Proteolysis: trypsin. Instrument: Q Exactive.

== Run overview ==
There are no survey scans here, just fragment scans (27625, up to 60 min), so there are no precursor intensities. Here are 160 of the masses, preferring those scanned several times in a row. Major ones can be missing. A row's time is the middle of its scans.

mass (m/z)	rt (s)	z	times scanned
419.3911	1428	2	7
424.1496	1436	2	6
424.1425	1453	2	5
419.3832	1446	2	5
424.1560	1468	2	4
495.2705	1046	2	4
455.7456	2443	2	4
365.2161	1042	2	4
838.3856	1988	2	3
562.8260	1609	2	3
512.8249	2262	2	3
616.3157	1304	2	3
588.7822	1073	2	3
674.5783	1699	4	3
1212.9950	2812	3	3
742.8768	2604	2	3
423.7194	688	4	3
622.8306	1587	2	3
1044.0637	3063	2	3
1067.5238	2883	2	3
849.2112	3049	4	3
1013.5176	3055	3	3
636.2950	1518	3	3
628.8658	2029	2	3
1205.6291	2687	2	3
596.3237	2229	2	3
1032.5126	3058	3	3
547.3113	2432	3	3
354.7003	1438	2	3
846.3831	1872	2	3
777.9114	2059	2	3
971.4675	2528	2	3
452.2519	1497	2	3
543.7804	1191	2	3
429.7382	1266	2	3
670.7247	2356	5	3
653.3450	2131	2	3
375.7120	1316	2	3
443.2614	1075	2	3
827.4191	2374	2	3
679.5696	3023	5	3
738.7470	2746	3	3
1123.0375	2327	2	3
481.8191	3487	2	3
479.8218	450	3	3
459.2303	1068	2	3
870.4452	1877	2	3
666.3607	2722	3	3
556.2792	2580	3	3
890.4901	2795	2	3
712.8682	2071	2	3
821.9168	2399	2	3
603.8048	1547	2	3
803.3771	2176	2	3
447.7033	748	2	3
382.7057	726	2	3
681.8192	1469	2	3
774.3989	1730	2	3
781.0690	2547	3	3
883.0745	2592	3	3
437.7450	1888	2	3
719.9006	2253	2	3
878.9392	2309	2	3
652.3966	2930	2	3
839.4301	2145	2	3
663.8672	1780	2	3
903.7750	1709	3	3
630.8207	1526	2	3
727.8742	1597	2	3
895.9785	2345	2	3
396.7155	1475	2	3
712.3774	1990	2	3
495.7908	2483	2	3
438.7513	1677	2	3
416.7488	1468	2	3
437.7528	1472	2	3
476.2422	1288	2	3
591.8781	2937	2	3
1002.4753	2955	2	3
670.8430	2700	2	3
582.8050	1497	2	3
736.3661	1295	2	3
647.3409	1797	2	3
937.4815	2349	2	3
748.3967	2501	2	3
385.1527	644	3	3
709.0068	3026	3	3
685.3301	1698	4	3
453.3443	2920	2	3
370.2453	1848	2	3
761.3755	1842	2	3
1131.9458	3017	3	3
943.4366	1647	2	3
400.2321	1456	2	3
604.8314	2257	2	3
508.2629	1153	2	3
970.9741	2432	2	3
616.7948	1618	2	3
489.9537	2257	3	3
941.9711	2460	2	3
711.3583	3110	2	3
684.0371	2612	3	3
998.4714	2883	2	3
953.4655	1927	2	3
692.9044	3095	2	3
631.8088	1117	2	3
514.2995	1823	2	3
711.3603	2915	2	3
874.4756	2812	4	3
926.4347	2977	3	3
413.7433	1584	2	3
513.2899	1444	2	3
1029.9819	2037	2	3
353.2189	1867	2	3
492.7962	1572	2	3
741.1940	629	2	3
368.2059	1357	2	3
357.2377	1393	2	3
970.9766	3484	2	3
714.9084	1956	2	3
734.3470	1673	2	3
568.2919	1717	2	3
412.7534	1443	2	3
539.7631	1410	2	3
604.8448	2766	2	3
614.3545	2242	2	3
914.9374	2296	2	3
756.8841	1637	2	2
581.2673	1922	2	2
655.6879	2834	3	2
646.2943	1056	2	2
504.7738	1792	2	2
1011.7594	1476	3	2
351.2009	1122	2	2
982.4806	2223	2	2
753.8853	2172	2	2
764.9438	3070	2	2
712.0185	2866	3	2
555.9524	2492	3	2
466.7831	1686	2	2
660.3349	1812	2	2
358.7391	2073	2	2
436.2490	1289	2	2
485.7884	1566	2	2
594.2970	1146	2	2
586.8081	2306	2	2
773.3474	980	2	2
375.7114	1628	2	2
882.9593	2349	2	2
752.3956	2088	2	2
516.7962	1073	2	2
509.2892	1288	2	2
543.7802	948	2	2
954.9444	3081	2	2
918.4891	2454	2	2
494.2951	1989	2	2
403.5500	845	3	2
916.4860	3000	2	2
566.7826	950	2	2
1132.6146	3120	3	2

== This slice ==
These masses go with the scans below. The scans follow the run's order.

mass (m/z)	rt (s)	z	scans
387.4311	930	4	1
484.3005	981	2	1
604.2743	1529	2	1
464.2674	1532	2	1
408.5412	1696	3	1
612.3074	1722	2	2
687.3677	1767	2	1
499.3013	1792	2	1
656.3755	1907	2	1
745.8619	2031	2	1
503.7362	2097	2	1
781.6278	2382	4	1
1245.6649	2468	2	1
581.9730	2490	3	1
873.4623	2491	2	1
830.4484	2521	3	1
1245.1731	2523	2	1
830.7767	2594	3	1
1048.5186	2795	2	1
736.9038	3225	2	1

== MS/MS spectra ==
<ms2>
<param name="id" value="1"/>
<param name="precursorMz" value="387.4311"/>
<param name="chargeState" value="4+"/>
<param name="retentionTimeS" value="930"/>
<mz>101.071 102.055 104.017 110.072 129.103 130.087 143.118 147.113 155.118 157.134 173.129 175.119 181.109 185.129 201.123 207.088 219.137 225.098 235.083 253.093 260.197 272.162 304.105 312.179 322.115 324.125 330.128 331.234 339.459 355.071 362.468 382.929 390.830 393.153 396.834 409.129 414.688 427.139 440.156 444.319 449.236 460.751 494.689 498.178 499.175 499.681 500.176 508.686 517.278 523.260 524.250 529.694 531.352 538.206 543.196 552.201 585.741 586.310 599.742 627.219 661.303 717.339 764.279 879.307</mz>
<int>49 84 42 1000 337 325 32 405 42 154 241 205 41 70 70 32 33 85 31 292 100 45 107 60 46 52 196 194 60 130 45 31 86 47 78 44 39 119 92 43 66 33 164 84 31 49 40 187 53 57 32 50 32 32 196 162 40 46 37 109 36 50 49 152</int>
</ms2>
Match: HDC(+71.04)AEHDHSIAIK (good)
Matched peaks: y1 = 147.113, y2 = 260.197, y3 = 331.234, y4 = 444.319, y5 = 531.352, y8^2 = 460.751, b2 = 253.093, b3 = 427.139, b4 = 498.178, b5 = 627.219, b6 = 764.279, b7 = 879.307, b7^2 = 440.156, b8^2 = 508.686, b8^3 = 339.459, b9^2 = 552.201, y1-H2O = 129.103, y1-NH3 = 130.087, b2-H2O = 235.083, b3-H2O = 409.129, b8-H2O^2 = 499.681, b9-H2O^2 = 543.196, b10-H2O^2 = 599.742, a2 = 225.098, precursor-H2O^4 = 382.929, int. IA-CO = 157.134, int. SI-CO = 173.129, int. IA = 185.129, int. SI = 201.123, int. SIA = 272.162, E immonium = 102.055, H immonium = 110.072

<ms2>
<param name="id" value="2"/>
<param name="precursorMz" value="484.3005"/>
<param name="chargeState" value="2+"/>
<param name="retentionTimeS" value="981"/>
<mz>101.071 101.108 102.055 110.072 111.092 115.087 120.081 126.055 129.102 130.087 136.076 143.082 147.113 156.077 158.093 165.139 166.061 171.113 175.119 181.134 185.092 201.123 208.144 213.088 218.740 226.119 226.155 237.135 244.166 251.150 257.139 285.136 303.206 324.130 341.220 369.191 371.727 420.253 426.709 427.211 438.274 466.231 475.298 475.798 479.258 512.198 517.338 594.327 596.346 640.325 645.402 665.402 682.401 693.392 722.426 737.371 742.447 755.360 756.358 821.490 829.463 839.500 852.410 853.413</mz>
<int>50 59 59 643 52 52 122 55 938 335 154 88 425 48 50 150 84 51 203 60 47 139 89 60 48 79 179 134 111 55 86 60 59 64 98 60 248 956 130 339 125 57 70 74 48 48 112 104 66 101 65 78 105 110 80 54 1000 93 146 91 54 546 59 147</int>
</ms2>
Match: KPPQTLGVK (firm)
Matched peaks: y1 = 147.113, y3 = 303.206, y5 = 517.338, y6 = 645.402, y7 = 742.447, y7^2 = 371.727, y8 = 839.500, y8^2 = 420.253, b2 = 226.155, b6 = 665.402, b7 = 722.426, b8 = 821.490, y1-H2O = 129.102, y1-NH3 = 130.087, b2-H2O = 208.144, a1 = 101.108, precursor-H2O^2 = 475.298, int. LG = 171.113, int. PQ = 226.119, int. PPQTLG = 594.327, int. PQTLGV = 596.346, Q immonium = 101.071, precursor-H2O^2 M+1 = 475.798

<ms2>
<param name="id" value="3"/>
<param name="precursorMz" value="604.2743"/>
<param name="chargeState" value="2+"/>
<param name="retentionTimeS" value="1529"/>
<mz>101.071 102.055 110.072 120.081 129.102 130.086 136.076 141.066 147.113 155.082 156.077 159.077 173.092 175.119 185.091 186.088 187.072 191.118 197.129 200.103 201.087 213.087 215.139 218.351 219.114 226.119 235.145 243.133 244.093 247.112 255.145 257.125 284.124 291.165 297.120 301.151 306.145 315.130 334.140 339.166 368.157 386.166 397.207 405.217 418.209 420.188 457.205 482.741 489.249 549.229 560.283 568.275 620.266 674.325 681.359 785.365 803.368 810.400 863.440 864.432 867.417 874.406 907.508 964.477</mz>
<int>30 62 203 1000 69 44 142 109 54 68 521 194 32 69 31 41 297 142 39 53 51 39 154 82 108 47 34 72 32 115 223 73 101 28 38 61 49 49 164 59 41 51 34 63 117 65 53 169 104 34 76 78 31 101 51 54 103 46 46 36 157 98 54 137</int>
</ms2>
Match: GEFAENAAYVH (firm)
Matched peaks: y1 = 156.077, y2 = 255.145, y3 = 418.209, y4 = 489.249, y5 = 560.283, y6 = 674.325, y7 = 803.368, y8 = 874.406, b2 = 187.072, b3 = 334.140, y7-H2O = 785.365, a2 = 159.077, a3 = 306.145, int. AE-CO = 173.092, int. NA = 186.088, int. FA-CO = 191.118, int. AE = 201.087, int. FA = 219.114, int. EN = 244.093, int. NAA = 257.125, int. AEN-H2O = 297.120, int. AEN = 315.130, int. AENA = 386.166, int. NAAY = 420.188, E immonium = 102.055, H immonium = 110.072, F immonium = 120.081, Y immonium = 136.076

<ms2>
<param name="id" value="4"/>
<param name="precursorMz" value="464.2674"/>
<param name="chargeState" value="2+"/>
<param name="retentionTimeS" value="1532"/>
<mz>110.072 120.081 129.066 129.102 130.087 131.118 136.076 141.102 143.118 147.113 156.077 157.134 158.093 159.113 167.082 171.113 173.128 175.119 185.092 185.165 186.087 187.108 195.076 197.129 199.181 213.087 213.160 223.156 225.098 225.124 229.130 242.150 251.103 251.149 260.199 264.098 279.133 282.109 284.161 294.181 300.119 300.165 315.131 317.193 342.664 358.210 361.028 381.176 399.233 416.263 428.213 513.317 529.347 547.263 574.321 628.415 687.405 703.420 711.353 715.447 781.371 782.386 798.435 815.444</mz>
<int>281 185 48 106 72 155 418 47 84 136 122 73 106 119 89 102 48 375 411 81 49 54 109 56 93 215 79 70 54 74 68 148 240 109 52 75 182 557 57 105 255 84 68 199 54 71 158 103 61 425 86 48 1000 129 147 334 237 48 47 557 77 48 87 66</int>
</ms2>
Match: DPSVLVAAR (firm)
Matched peaks: y1 = 175.119, y3 = 317.193, y4 = 416.263, y5 = 529.347, y6 = 628.415, y7 = 715.447, b2 = 213.087, b3 = 300.119, y1-NH3 = 158.093, y2-NH3 = 229.130, y3-NH3 = 300.165, y4-NH3 = 399.233, b2-H2O = 195.076, b3-H2O = 282.109, b4-H2O = 381.176, a2 = 185.092, int. VA-CO = 143.118, int. SV-CO = 159.113, int. VA = 171.113, int. VL-CO = 185.165, int. SV = 187.108, int. VL = 213.160, int. VAA = 242.150, int. PSV = 284.161

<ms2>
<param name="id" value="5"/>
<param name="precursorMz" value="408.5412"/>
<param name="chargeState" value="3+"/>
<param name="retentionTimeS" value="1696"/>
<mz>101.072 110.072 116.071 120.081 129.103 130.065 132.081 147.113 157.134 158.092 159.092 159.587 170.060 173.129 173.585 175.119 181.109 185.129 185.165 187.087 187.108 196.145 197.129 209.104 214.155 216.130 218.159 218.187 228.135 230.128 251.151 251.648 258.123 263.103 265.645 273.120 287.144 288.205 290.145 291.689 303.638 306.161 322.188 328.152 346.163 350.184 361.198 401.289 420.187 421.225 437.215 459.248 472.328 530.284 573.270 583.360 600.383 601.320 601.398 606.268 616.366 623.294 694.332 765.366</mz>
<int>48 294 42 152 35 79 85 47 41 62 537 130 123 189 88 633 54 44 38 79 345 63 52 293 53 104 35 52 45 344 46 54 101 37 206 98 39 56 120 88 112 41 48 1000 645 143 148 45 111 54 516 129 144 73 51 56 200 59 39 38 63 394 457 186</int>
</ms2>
Match: HAHLAAWFDR (firm)
Matched peaks: y1 = 175.119, y2 = 290.145, y3 = 437.215, y4 = 623.294, y5 = 694.332, y6 = 765.366, b2 = 209.104, b3 = 346.163, b3^2 = 173.585, b4 = 459.248, b4^2 = 230.128, b5 = 530.284, b5^2 = 265.645, b6 = 601.320, y1-NH3 = 158.092, y2-NH3 = 273.120, y3-NH3 = 420.187, y4-NH3 = 606.268, y4-NH3^2 = 303.638, b3-H2O = 328.152, a2 = 181.109, int. LA-CO = 157.134, int. LA = 185.129, int. HL = 251.151, int. AW = 258.123, int. FD = 263.103, int. AHL = 322.188, H immonium = 110.072, F immonium = 120.081, W immonium = 159.092

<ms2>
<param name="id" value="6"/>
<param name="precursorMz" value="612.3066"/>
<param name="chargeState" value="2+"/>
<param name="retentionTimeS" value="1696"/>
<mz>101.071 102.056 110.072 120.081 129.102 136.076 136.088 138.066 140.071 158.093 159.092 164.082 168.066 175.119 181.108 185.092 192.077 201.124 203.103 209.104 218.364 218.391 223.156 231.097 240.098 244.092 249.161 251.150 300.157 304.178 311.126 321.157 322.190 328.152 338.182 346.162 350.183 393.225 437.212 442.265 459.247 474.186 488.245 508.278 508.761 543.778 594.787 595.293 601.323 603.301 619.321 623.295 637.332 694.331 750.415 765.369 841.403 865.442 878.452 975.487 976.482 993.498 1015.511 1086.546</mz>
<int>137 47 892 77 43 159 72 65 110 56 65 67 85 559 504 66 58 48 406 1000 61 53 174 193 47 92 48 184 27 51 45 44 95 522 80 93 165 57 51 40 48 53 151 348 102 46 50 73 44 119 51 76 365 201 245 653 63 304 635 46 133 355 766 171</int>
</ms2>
The same neutral mass as scan 5, in a different charge state and at about the same time. Recurring here: that scan's b3, b4, b6, y1, y3, y4, y5 and y6.
Match: HAHLAAWFDR (firm)
Matched peaks: y1 = 175.119, y3 = 437.212, y4 = 623.295, y5 = 694.331, y6 = 765.369, y7 = 878.452, y8 = 1015.511, y9 = 1086.546, y9^2 = 543.778, b2 = 209.104, b3 = 346.162, b4 = 459.247, b6 = 601.323, y1-NH3 = 158.093, b3-H2O = 328.152, a2 = 181.108, precursor-H2O^2 = 603.301, int. HL-CO = 223.156, int. HL = 251.150, int. AHL = 322.190, int. AHLA = 393.225, H immonium = 110.072, F immonium = 120.081, W immonium = 159.092
Another precursor seems to contribute: TEQDIEGLYR/2 at m/z 612.30, with b2 = 231.097, y2 = 338.182, b4 = 474.186, y5 = 637.332, y6 = 750.415, y7 = 865.442, y8 = 993.498

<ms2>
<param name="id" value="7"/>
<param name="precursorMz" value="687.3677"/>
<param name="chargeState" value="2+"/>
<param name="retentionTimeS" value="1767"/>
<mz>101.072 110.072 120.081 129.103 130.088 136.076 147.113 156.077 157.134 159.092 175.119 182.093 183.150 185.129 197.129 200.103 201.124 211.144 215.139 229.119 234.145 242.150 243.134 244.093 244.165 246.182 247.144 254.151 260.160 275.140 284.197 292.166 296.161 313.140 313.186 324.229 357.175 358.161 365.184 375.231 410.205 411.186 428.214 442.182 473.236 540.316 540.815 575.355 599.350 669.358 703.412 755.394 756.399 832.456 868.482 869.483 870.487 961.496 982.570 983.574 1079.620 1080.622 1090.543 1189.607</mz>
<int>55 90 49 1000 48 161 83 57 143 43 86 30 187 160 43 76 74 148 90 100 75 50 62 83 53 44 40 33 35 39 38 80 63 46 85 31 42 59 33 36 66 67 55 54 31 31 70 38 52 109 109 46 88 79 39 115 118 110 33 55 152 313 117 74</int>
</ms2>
Match: AIVEEEGATVLSR (firm)
Matched peaks: y1 = 175.119, y3 = 375.231, y5 = 575.355, y7 = 703.412, y8 = 832.456, y9 = 961.496, y10 = 1090.543, y11 = 1189.607, b2 = 185.129, b3 = 284.197, a2 = 157.134

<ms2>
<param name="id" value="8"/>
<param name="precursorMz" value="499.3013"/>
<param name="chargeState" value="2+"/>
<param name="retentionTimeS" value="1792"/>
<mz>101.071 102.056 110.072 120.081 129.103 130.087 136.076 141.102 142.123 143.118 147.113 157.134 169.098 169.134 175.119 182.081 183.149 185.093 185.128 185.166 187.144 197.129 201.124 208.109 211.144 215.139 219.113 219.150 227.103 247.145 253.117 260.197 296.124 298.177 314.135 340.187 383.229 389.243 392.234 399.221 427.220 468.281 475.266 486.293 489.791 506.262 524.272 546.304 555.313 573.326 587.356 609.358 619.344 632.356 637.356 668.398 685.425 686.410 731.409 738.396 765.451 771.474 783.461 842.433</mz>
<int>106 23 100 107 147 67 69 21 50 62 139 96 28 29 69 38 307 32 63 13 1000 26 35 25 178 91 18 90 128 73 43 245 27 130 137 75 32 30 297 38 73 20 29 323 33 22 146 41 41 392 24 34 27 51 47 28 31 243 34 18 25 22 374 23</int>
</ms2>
Match: TIPLSPEIK (firm)
Matched peaks: y1 = 147.113, y2 = 260.197, y3 = 389.243, y4 = 486.293, y5 = 573.326, y6 = 686.410, y7 = 783.461, y7^2 = 392.234, b2 = 215.139, b6 = 609.358, y1-H2O = 129.103, y1-NH3 = 130.087, y4-H2O = 468.281, y5-H2O = 555.313, y6-H2O = 668.398, y7-H2O = 765.451, y7-H2O^2 = 383.229, b2-H2O = 197.129, a2 = 187.144, int. IP-CO = 183.149, int. SP = 185.093, int. LS = 201.124, int. IP = 211.144, int. PE = 227.103, int. SPE-H2O = 296.124, int. PLS = 298.177, int. SPE = 314.135, int. PEI = 340.187, int. LSPE = 427.220, int. PLSPE = 524.272, int. PLSPEI = 637.356, E immonium = 102.056

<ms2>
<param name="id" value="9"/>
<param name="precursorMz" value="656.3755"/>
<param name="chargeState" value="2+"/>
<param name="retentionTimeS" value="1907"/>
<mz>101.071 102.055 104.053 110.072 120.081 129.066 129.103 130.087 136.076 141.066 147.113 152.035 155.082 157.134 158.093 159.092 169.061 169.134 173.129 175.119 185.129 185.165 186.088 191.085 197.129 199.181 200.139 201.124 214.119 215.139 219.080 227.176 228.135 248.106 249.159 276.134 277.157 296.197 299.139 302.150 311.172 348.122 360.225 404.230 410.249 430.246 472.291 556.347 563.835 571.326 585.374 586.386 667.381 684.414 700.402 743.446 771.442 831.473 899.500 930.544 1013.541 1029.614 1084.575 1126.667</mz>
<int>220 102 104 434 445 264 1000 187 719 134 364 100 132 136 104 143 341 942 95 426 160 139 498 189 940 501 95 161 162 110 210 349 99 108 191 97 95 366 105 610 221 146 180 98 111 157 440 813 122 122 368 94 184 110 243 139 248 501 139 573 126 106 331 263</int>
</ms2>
Match: GQPVVFQPVNVK (firm)
Matched peaks: y1 = 147.113, y3 = 360.225, y5 = 556.347, y7 = 831.473, y8 = 930.544, y9 = 1029.614, y10 = 1126.667, y10^2 = 563.835, b2 = 186.088, y1-H2O = 129.103, y1-NH3 = 130.087, y6-NH3 = 667.381, b2-NH3 = 169.061, a2 = 158.093, int. PVV = 296.197, int. PVN = 311.172, int. PVVFQ = 571.326, Q immonium = 101.071, F immonium = 120.081

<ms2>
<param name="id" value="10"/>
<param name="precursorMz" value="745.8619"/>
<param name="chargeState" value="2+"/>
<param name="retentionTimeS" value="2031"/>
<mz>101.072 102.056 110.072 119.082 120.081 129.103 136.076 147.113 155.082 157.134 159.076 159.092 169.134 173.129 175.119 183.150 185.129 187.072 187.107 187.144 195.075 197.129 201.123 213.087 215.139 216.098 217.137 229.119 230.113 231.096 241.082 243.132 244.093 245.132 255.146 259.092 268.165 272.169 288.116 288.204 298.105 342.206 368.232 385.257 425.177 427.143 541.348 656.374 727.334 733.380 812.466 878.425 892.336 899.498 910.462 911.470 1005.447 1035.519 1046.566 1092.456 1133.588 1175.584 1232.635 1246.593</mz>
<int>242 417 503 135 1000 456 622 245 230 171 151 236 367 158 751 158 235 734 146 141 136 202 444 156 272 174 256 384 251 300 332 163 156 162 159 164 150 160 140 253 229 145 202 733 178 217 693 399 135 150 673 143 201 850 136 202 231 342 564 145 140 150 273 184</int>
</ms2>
Match: EEGEFSGVDGVPIR (firm)
Matched peaks: y1 = 175.119, y2 = 288.204, y3 = 385.257, y5 = 541.348, y6 = 656.374, y8 = 812.466, y9 = 899.498, y10 = 1046.566, y12 = 1232.635, b2 = 259.092, y3-NH3 = 368.232, b2-H2O = 241.082, b3-H2O = 298.105, b4-H2O = 427.143, a1 = 102.056, a2 = 231.096, a3 = 288.116, int. EG-CO = 159.076, int. VP-CO = 169.134, int. EG = 187.072, int. VP = 197.129, F immonium = 120.081

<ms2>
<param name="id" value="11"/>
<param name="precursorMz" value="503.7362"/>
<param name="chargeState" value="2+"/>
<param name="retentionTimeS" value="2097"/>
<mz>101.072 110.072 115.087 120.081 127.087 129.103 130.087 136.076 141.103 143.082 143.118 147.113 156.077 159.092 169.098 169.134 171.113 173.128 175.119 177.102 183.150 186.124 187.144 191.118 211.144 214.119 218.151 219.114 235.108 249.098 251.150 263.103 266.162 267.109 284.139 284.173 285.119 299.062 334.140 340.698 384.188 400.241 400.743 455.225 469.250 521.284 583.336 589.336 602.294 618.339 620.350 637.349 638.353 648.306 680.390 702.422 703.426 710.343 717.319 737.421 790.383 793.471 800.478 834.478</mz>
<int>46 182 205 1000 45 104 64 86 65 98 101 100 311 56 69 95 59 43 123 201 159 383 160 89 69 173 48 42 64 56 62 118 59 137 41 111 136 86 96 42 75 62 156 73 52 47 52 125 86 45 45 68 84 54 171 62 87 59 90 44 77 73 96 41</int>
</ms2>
Match: AAFDFAVEH (firm)
Matched peaks: y1 = 156.077, y2 = 285.119, y3 = 384.188, y4 = 455.225, y5 = 602.294, y6 = 717.319, b2 = 143.082, y2-H2O = 267.109, y4-H2O^2 = 219.114, a2 = 115.087, int. AFD = 334.140, H immonium = 110.072, F immonium = 120.081

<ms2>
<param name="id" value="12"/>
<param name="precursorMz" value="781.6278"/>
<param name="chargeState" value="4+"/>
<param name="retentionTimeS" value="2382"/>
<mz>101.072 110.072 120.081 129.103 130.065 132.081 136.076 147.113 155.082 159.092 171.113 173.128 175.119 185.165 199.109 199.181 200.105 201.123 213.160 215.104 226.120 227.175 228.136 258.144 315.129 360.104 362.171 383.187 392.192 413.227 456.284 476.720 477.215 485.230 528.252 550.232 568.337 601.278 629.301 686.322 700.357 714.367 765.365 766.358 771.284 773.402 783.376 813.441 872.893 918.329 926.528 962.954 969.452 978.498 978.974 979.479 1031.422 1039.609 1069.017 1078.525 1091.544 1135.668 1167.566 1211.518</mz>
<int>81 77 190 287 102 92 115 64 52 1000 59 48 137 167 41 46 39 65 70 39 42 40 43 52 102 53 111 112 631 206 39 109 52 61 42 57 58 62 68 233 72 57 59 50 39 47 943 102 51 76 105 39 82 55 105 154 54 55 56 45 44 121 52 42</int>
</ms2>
Match: LVKDEDIIIFTADHGC(+71.04)DPTWPGTDHTR (firm)
Matched peaks: y1 = 175.119, y3 = 413.227, y4 = 528.252, y5 = 629.301, y6 = 686.322, y7 = 783.376, y7^2 = 392.192, y8 = 969.452, y8^2 = 485.230, y10 = 1167.566, b2 = 213.160, b4 = 456.284, b6 = 700.357, b7 = 813.441, b8 = 926.528, b9 = 1039.609, b17^2 = 978.974, y7-H2O = 765.365, y7-NH3 = 766.358, y7-H2O^2 = 383.187, y8-NH3^2 = 476.720, b19-H2O^2 = 1069.017, a2 = 185.165, int. PG = 155.082, int. PT-CO = 171.113, int. PT = 199.109, int. II-CO = 199.181, int. II = 227.175, int. DED = 360.104, H immonium = 110.072, F immonium = 120.081, W immonium = 159.092, b17^2 M+1 = 979.479

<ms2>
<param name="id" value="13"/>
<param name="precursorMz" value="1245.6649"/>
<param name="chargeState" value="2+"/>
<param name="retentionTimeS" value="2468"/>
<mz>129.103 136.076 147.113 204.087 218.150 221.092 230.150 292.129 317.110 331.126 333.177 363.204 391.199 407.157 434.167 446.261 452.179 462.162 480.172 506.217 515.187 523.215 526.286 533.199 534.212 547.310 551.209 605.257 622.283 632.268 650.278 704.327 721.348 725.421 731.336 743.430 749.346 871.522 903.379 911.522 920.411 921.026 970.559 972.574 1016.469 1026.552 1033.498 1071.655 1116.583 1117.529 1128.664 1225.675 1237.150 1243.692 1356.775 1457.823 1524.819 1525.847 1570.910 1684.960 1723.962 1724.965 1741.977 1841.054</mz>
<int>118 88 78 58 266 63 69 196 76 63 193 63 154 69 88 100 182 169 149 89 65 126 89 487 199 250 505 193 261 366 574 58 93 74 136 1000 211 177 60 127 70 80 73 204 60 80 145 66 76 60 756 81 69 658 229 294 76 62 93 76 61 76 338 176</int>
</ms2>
Match: SGDGYAVVGNLTLN(+0.98)GVTKPVTLDAK (firm)
Matched peaks: y1 = 147.113, y2 = 218.150, y3 = 333.177, y4 = 446.261, y5 = 547.310, y7 = 743.430, y8 = 871.522, y9 = 972.574, y11 = 1128.664, y12 = 1243.692, y13 = 1356.775, y14 = 1457.823, y15 = 1570.910, y16 = 1684.960, y17 = 1741.977, y18 = 1841.054, y18^2 = 921.026, y19^2 = 970.559, b4 = 317.110, b5 = 480.172, b6 = 551.209, b7 = 650.278, b8 = 749.346, b10 = 920.411, b11 = 1033.498, y1-H2O = 129.103, y7-H2O = 725.421, y12-H2O = 1225.675, y17-H2O = 1723.962, b5-H2O = 462.162, b6-H2O = 533.199, b7-H2O = 632.268, b8-H2O = 731.336, b10-NH3 = 903.379, b11-NH3 = 1016.469, a5 = 452.179, a6 = 523.215, a7 = 622.283, a8 = 721.348, precursor-NH3^2 = 1237.150, int. GY = 221.092, int. TK = 230.150, int. GYA = 292.129, int. GYAV = 391.199, int. DGYA = 407.157, int. PVTLD = 526.286, Y immonium = 136.076, y17-H2O M+1 = 1724.965

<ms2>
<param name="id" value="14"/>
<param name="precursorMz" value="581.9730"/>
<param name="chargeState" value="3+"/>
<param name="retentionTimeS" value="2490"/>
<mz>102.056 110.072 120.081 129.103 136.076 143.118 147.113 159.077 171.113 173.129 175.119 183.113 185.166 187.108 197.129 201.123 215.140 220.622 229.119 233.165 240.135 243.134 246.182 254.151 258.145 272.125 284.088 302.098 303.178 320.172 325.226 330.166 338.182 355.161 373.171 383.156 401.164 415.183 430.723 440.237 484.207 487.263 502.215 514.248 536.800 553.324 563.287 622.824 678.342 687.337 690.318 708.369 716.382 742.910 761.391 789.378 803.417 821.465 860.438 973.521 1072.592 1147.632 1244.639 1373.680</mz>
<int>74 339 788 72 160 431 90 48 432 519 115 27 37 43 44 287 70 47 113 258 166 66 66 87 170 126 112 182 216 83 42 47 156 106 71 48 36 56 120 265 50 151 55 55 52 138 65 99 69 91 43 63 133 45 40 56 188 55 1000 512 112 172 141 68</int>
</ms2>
Match: VASLEGDVLGSYLHGAR (firm)
Matched peaks: y1 = 175.119, y3 = 303.178, y4 = 440.237, y4^2 = 220.622, y5 = 553.324, y6 = 716.382, y7 = 803.417, y8 = 860.438, y8^2 = 430.723, y9 = 973.521, y9^2 = 487.263, y10 = 1072.592, y10^2 = 536.800, y12 = 1244.639, y12^2 = 622.824, y13 = 1373.680, b2 = 171.113, b3 = 258.145, y13-H2O^2 = 678.342, b3-H2O = 240.135, a2 = 143.118, int. AS = 159.077, int. SL-CO = 173.129, int. SL-H2O = 183.113, int. SL = 201.123, int. LE-CO = 215.140, int. LE = 243.134, int. GDV = 272.125, int. EGD-H2O = 284.088, int. EGD = 302.098, int. SLE = 330.166, int. EGDV = 401.164, int. LEGD = 415.183, E immonium = 102.056, H immonium = 110.072, Y immonium = 136.076

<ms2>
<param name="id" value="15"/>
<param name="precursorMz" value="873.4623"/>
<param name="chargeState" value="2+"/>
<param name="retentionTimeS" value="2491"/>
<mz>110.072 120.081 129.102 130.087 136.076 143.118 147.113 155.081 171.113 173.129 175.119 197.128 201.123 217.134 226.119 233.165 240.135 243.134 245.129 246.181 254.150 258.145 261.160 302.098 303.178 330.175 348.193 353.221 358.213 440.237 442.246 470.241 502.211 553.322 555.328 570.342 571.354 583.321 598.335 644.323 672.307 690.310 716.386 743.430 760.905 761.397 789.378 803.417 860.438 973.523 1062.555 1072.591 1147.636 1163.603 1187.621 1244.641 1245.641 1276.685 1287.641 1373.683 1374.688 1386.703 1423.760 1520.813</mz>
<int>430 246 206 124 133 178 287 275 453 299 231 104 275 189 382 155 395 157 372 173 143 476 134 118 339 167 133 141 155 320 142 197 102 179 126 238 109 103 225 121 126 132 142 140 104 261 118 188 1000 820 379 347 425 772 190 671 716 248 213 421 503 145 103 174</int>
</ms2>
Match: VASLEGDVLGSYLHGAR selected as M+2 (firm)
Matched peaks: y1 = 175.119, y3 = 303.178, y4 = 440.237, y5 = 553.322, y6 = 716.386, y7 = 803.417, y8 = 860.438, y9 = 973.523, y10 = 1072.591, y11 = 1187.621, y12 = 1244.641, y13 = 1373.683, b2 = 171.113, b3 = 258.145, b3-H2O = 240.135, b4-H2O = 353.221, a2 = 143.118, int. SL-CO = 173.129, int. SL = 201.123, int. LE = 243.134, int. EGD = 302.098, H immonium = 110.072, Y immonium = 136.076, y12 M+1 = 1245.641, y13 M+1 = 1374.688

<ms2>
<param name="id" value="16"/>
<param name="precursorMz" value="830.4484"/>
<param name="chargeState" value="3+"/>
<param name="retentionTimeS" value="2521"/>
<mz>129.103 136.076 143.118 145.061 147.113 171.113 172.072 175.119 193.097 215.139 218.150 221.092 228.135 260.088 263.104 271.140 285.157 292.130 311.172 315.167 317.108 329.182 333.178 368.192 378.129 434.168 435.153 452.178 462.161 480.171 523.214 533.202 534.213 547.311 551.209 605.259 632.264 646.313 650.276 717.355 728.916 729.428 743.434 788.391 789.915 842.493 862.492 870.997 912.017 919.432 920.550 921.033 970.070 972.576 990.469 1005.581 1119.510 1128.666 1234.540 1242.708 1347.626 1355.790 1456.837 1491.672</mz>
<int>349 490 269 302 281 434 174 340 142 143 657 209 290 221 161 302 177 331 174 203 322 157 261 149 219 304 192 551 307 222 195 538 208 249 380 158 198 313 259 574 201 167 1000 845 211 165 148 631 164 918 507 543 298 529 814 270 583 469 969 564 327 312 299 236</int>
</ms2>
Against scan 13, this peptide measures about 0.99 Da lighter. The peaks in common include that scan's b7, y1, y2, y3, y5, y7, y9 and y11. Moved by the same mass, divided by the ion's charge: that scan's y12 to 1242.708, y13 to 1355.790, y14 to 1456.837, y19^2 to 970.070.
Match: SGDGYAVVGNLTLNGVTKPVTLDAK (firm)
Matched peaks: y1 = 147.113, y2 = 218.150, y3 = 333.178, y5 = 547.311, y7 = 743.434, y9 = 972.576, y11 = 1128.666, y12 = 1242.708, y13 = 1355.790, y14 = 1456.837, y14^2 = 728.916, y16^2 = 842.493, y17^2 = 870.997, y19^2 = 970.070, y20^2 = 1005.581, b2 = 145.061, b3 = 260.088, b4 = 317.108, b5 = 480.171, b6 = 551.209, b7 = 650.276, y1-H2O = 129.103, y3-H2O = 315.167, y17-NH3^2 = 862.492, y18-NH3^2 = 912.017, b5-H2O = 462.161, b6-H2O = 533.202, b7-H2O = 632.264, a5 = 452.178, a6 = 523.214, int. GN = 172.072, int. GY-CO = 193.097, int. LT = 215.139, int. GY = 221.092, int. VGN = 271.140, int. GNL = 285.157, int. GYA = 292.130, int. NLT-H2O = 311.172, int. NLT = 329.182, Y immonium = 136.076
Another precursor seems to contribute: VAGSLDEAMAALNEDR/2 at m/z 831.40, with b2 = 171.113, y1 = 175.119, b3 = 228.135, y5 = 646.313, y6 = 717.355, y7 = 788.391, y8 = 919.432, y9 = 990.469, y10 = 1119.510, y11 = 1234.540, y12 = 1347.626, y14 = 1491.672

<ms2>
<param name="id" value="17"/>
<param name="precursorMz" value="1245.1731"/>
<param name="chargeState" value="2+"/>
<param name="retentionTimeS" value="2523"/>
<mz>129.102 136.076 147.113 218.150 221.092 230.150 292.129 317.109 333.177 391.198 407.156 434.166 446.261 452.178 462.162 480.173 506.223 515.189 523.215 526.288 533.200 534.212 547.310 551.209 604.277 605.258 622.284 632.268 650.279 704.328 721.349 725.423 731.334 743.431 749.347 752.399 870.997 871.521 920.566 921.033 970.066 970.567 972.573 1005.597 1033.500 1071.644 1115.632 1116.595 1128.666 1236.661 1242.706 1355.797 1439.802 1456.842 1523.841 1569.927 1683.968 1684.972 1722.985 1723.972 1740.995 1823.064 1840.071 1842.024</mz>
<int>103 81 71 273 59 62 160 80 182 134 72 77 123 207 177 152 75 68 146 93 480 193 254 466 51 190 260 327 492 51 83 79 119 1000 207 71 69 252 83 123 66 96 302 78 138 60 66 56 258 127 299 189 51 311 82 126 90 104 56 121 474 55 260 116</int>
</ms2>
The same neutral mass as scan 16, in a different charge state and at about the same time. Shared peaks include that scan's y7, y9, y11, y12, y13, y14, y17^2 and y19^2.
Match: SGDGYAVVGNLTLNGVTKPVTLDAK (firm)
Matched peaks: y1 = 147.113, y2 = 218.150, y3 = 333.177, y4 = 446.261, y5 = 547.310, y7 = 743.431, y8 = 871.521, y9 = 972.573, y10 = 1071.644, y11 = 1128.666, y12 = 1242.706, y13 = 1355.797, y14 = 1456.842, y15 = 1569.927, y16 = 1683.968, y17 = 1740.995, y17^2 = 870.997, y18 = 1840.071, y19^2 = 970.066, y22^2 = 1115.632, b4 = 317.109, b5 = 480.173, b6 = 551.209, b7 = 650.279, b8 = 749.347, b11 = 1033.500, y1-H2O = 129.102, y7-H2O = 725.423, y14-NH3 = 1439.802, y17-H2O = 1722.985, y17-NH3 = 1723.972, b5-H2O = 462.162, b6-H2O = 533.200, b7-H2O = 632.268, b8-H2O = 731.334, a5 = 452.178, a6 = 523.215, a7 = 622.284, a8 = 721.349, precursor-NH3^2 = 1236.661, int. GY = 221.092, int. TK = 230.150, int. GYA = 292.129, int. GYAV = 391.198, int. DGYA = 407.156, int. PVTLD = 526.288, Y immonium = 136.076, y19^2 M+1 = 970.567, y16 M+1 = 1684.972

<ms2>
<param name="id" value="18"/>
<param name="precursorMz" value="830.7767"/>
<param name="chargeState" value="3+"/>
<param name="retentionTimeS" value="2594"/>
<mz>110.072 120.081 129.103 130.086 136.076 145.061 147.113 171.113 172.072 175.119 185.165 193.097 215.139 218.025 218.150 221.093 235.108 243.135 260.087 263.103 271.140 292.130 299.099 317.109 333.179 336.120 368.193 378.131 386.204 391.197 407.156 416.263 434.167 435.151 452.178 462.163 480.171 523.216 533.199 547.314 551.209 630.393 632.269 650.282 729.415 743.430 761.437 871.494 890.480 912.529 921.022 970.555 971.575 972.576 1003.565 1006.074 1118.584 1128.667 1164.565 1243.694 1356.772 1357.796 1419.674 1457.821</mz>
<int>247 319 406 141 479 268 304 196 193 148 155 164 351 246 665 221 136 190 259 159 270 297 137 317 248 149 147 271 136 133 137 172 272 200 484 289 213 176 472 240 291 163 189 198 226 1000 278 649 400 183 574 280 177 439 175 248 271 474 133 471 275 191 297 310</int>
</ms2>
The same neutral mass as scan 13, at another charge, but 2 min later. Shared peaks include that scan's y7, y9, y11, y12, y13, y14, y18^2 and y19^2.
Match: SGDGYAVVGNLTLN(+0.98)GVTKPVTLDAK (firm)
Matched peaks: y1 = 147.113, y2 = 218.150, y3 = 333.179, y5 = 547.314, y7 = 743.430, y9 = 972.576, y11 = 1128.667, y12 = 1243.694, y13 = 1356.772, y14 = 1457.821, y14^2 = 729.415, y17^2 = 871.494, y18^2 = 921.022, y19^2 = 970.555, y20^2 = 1006.074, b2 = 145.061, b3 = 260.087, b4 = 317.109, b5 = 480.171, b6 = 551.209, b7 = 650.282, b15 = 1419.674, y1-H2O = 129.103, y1-NH3 = 130.086, b4-H2O = 299.099, b5-H2O = 462.163, b6-H2O = 533.199, b7-H2O = 632.269, a5 = 452.178, a6 = 523.216, int. AV = 171.113, int. GN = 172.072, int. GY-CO = 193.097, int. LT = 215.139, int. GY = 221.093, int. YA = 235.108, int. VGN = 271.140, int. GYA = 292.130, int. DGY = 336.120, int. GNLT = 386.204, int. GYAV = 391.197, int. DGYA = 407.156, Y immonium = 136.076

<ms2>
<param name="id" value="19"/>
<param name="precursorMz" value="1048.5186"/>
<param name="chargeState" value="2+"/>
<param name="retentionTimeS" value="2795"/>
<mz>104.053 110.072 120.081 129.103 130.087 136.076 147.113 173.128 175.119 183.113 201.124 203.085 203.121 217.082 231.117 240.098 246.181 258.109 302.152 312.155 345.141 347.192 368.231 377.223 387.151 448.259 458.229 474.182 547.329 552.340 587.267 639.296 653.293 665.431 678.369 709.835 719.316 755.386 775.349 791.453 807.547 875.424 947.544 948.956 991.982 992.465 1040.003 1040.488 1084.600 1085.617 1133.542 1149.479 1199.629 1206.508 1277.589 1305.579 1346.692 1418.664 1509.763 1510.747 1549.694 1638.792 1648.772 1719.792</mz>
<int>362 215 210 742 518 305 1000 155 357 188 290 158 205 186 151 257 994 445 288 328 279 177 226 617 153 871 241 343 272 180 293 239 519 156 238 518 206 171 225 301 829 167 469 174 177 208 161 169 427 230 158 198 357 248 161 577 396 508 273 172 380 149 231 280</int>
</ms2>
Match: ISEQEYFDHGVLMVAMVK (firm)
Matched peaks: y1 = 147.113, y2 = 246.181, y3 = 377.223, y4 = 448.259, y5 = 547.329, y6 = 678.369, y7 = 791.453, y9 = 947.544, y10 = 1084.600, y11 = 1199.629, y12 = 1346.692, y13 = 1509.763, y13^2 = 755.386, y14 = 1638.792, y17^2 = 991.982, b2 = 201.124, b4 = 458.229, b5 = 587.267, b9 = 1149.479, b10 = 1206.508, b11 = 1305.579, b11^2 = 653.293, b12 = 1418.664, b12^2 = 709.835, b13 = 1549.694, b13^2 = 775.349, b14 = 1648.772, b15 = 1719.792, y1-H2O = 129.103, y1-NH3 = 130.087, y15-NH3^2 = 875.424, b2-H2O = 183.113, b3-H2O = 312.155, a2 = 173.128, a11 = 1277.589, precursor-NH3^2 = 1040.003, int. AM = 203.085, int. MV-CO = 203.121, int. SE = 217.082, int. MV = 231.117, int. EQ-H2O = 240.098, int. EQ = 258.109, int. MVA = 302.152, int. SEQ = 345.141, int. EQE = 387.151, int. SEQE = 474.182, M immonium = 104.053, H immonium = 110.072, F immonium = 120.081, Y immonium = 136.076

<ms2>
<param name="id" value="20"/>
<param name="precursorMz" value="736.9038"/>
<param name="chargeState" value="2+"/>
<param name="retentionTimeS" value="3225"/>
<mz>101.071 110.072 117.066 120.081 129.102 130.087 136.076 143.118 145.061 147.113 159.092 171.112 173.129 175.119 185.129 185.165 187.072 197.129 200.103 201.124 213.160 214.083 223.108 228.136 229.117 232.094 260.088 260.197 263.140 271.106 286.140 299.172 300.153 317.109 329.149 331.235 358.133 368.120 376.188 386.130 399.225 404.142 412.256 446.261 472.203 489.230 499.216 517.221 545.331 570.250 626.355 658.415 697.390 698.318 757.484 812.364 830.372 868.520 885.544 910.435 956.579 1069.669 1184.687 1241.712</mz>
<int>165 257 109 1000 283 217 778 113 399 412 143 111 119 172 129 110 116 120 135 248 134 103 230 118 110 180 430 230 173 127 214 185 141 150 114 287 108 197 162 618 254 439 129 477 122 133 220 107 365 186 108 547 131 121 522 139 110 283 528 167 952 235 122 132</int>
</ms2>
Match: SGSGDLAQVLVDAIK (firm)
Matched peaks: y1 = 147.113, y2 = 260.197, y3 = 331.235, y4 = 446.261, y5 = 545.331, y6 = 658.415, y7 = 757.484, y8 = 885.544, y9 = 956.579, y10 = 1069.669, y11 = 1184.687, y12 = 1241.712, b2 = 145.061, b3 = 232.094, b5 = 404.142, y1-H2O = 129.102, y1-NH3 = 130.087, y8-NH3 = 868.520, b3-H2O = 214.083, b4-H2O = 271.106, b5-H2O = 386.130, b6-H2O = 499.216, b7-H2O = 570.250, b8-H2O = 698.318, a2 = 117.066, int. LA = 185.129, int. VL-CO = 185.165, int. DA = 187.072, int. AQ = 200.103, int. DL-CO = 201.124, int. VL = 213.160, int. QV = 228.136, int. DL = 229.117, int. SGD = 260.088, int. GDL = 286.140, int. AQV = 299.172, int. GSGD = 317.109, int. LVDA = 399.225, int. LAQV = 412.256, Q immonium = 101.071

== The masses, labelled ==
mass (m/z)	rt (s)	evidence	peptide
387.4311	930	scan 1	HDC(+71.04)AEHDHSIAIK
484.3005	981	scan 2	KPPQTLGVK
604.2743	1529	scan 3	GEFAENAAYVH
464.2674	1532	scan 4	DPSVLVAAR
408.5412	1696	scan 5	HAHLAAWFDR
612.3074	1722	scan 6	HAHLAAWFDR
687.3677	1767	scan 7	AIVEEEGATVLSR
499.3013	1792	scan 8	TIPLSPEIK
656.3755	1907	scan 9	GQPVVFQPVNVK
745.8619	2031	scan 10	EEGEFSGVDGVPIR
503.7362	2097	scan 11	AAFDFAVEH
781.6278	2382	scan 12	LVKDEDIIIFTADHGC(+71.04)DPTWPGTDHTR
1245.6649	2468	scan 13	SGDGYAVVGNLTLN(+0.98)GVTKPVTLDAK
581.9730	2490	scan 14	VASLEGDVLGSYLHGAR
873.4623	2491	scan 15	VASLEGDVLGSYLHGAR selected as M+2
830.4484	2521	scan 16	SGDGYAVVGNLTLNGVTKPVTLDAK
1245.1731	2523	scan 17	SGDGYAVVGNLTLNGVTKPVTLDAK
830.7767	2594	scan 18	SGDGYAVVGNLTLN(+0.98)GVTKPVTLDAK
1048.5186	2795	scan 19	ISEQEYFDHGVLMVAMVK
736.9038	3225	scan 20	SGSGDLAQVLVDAIK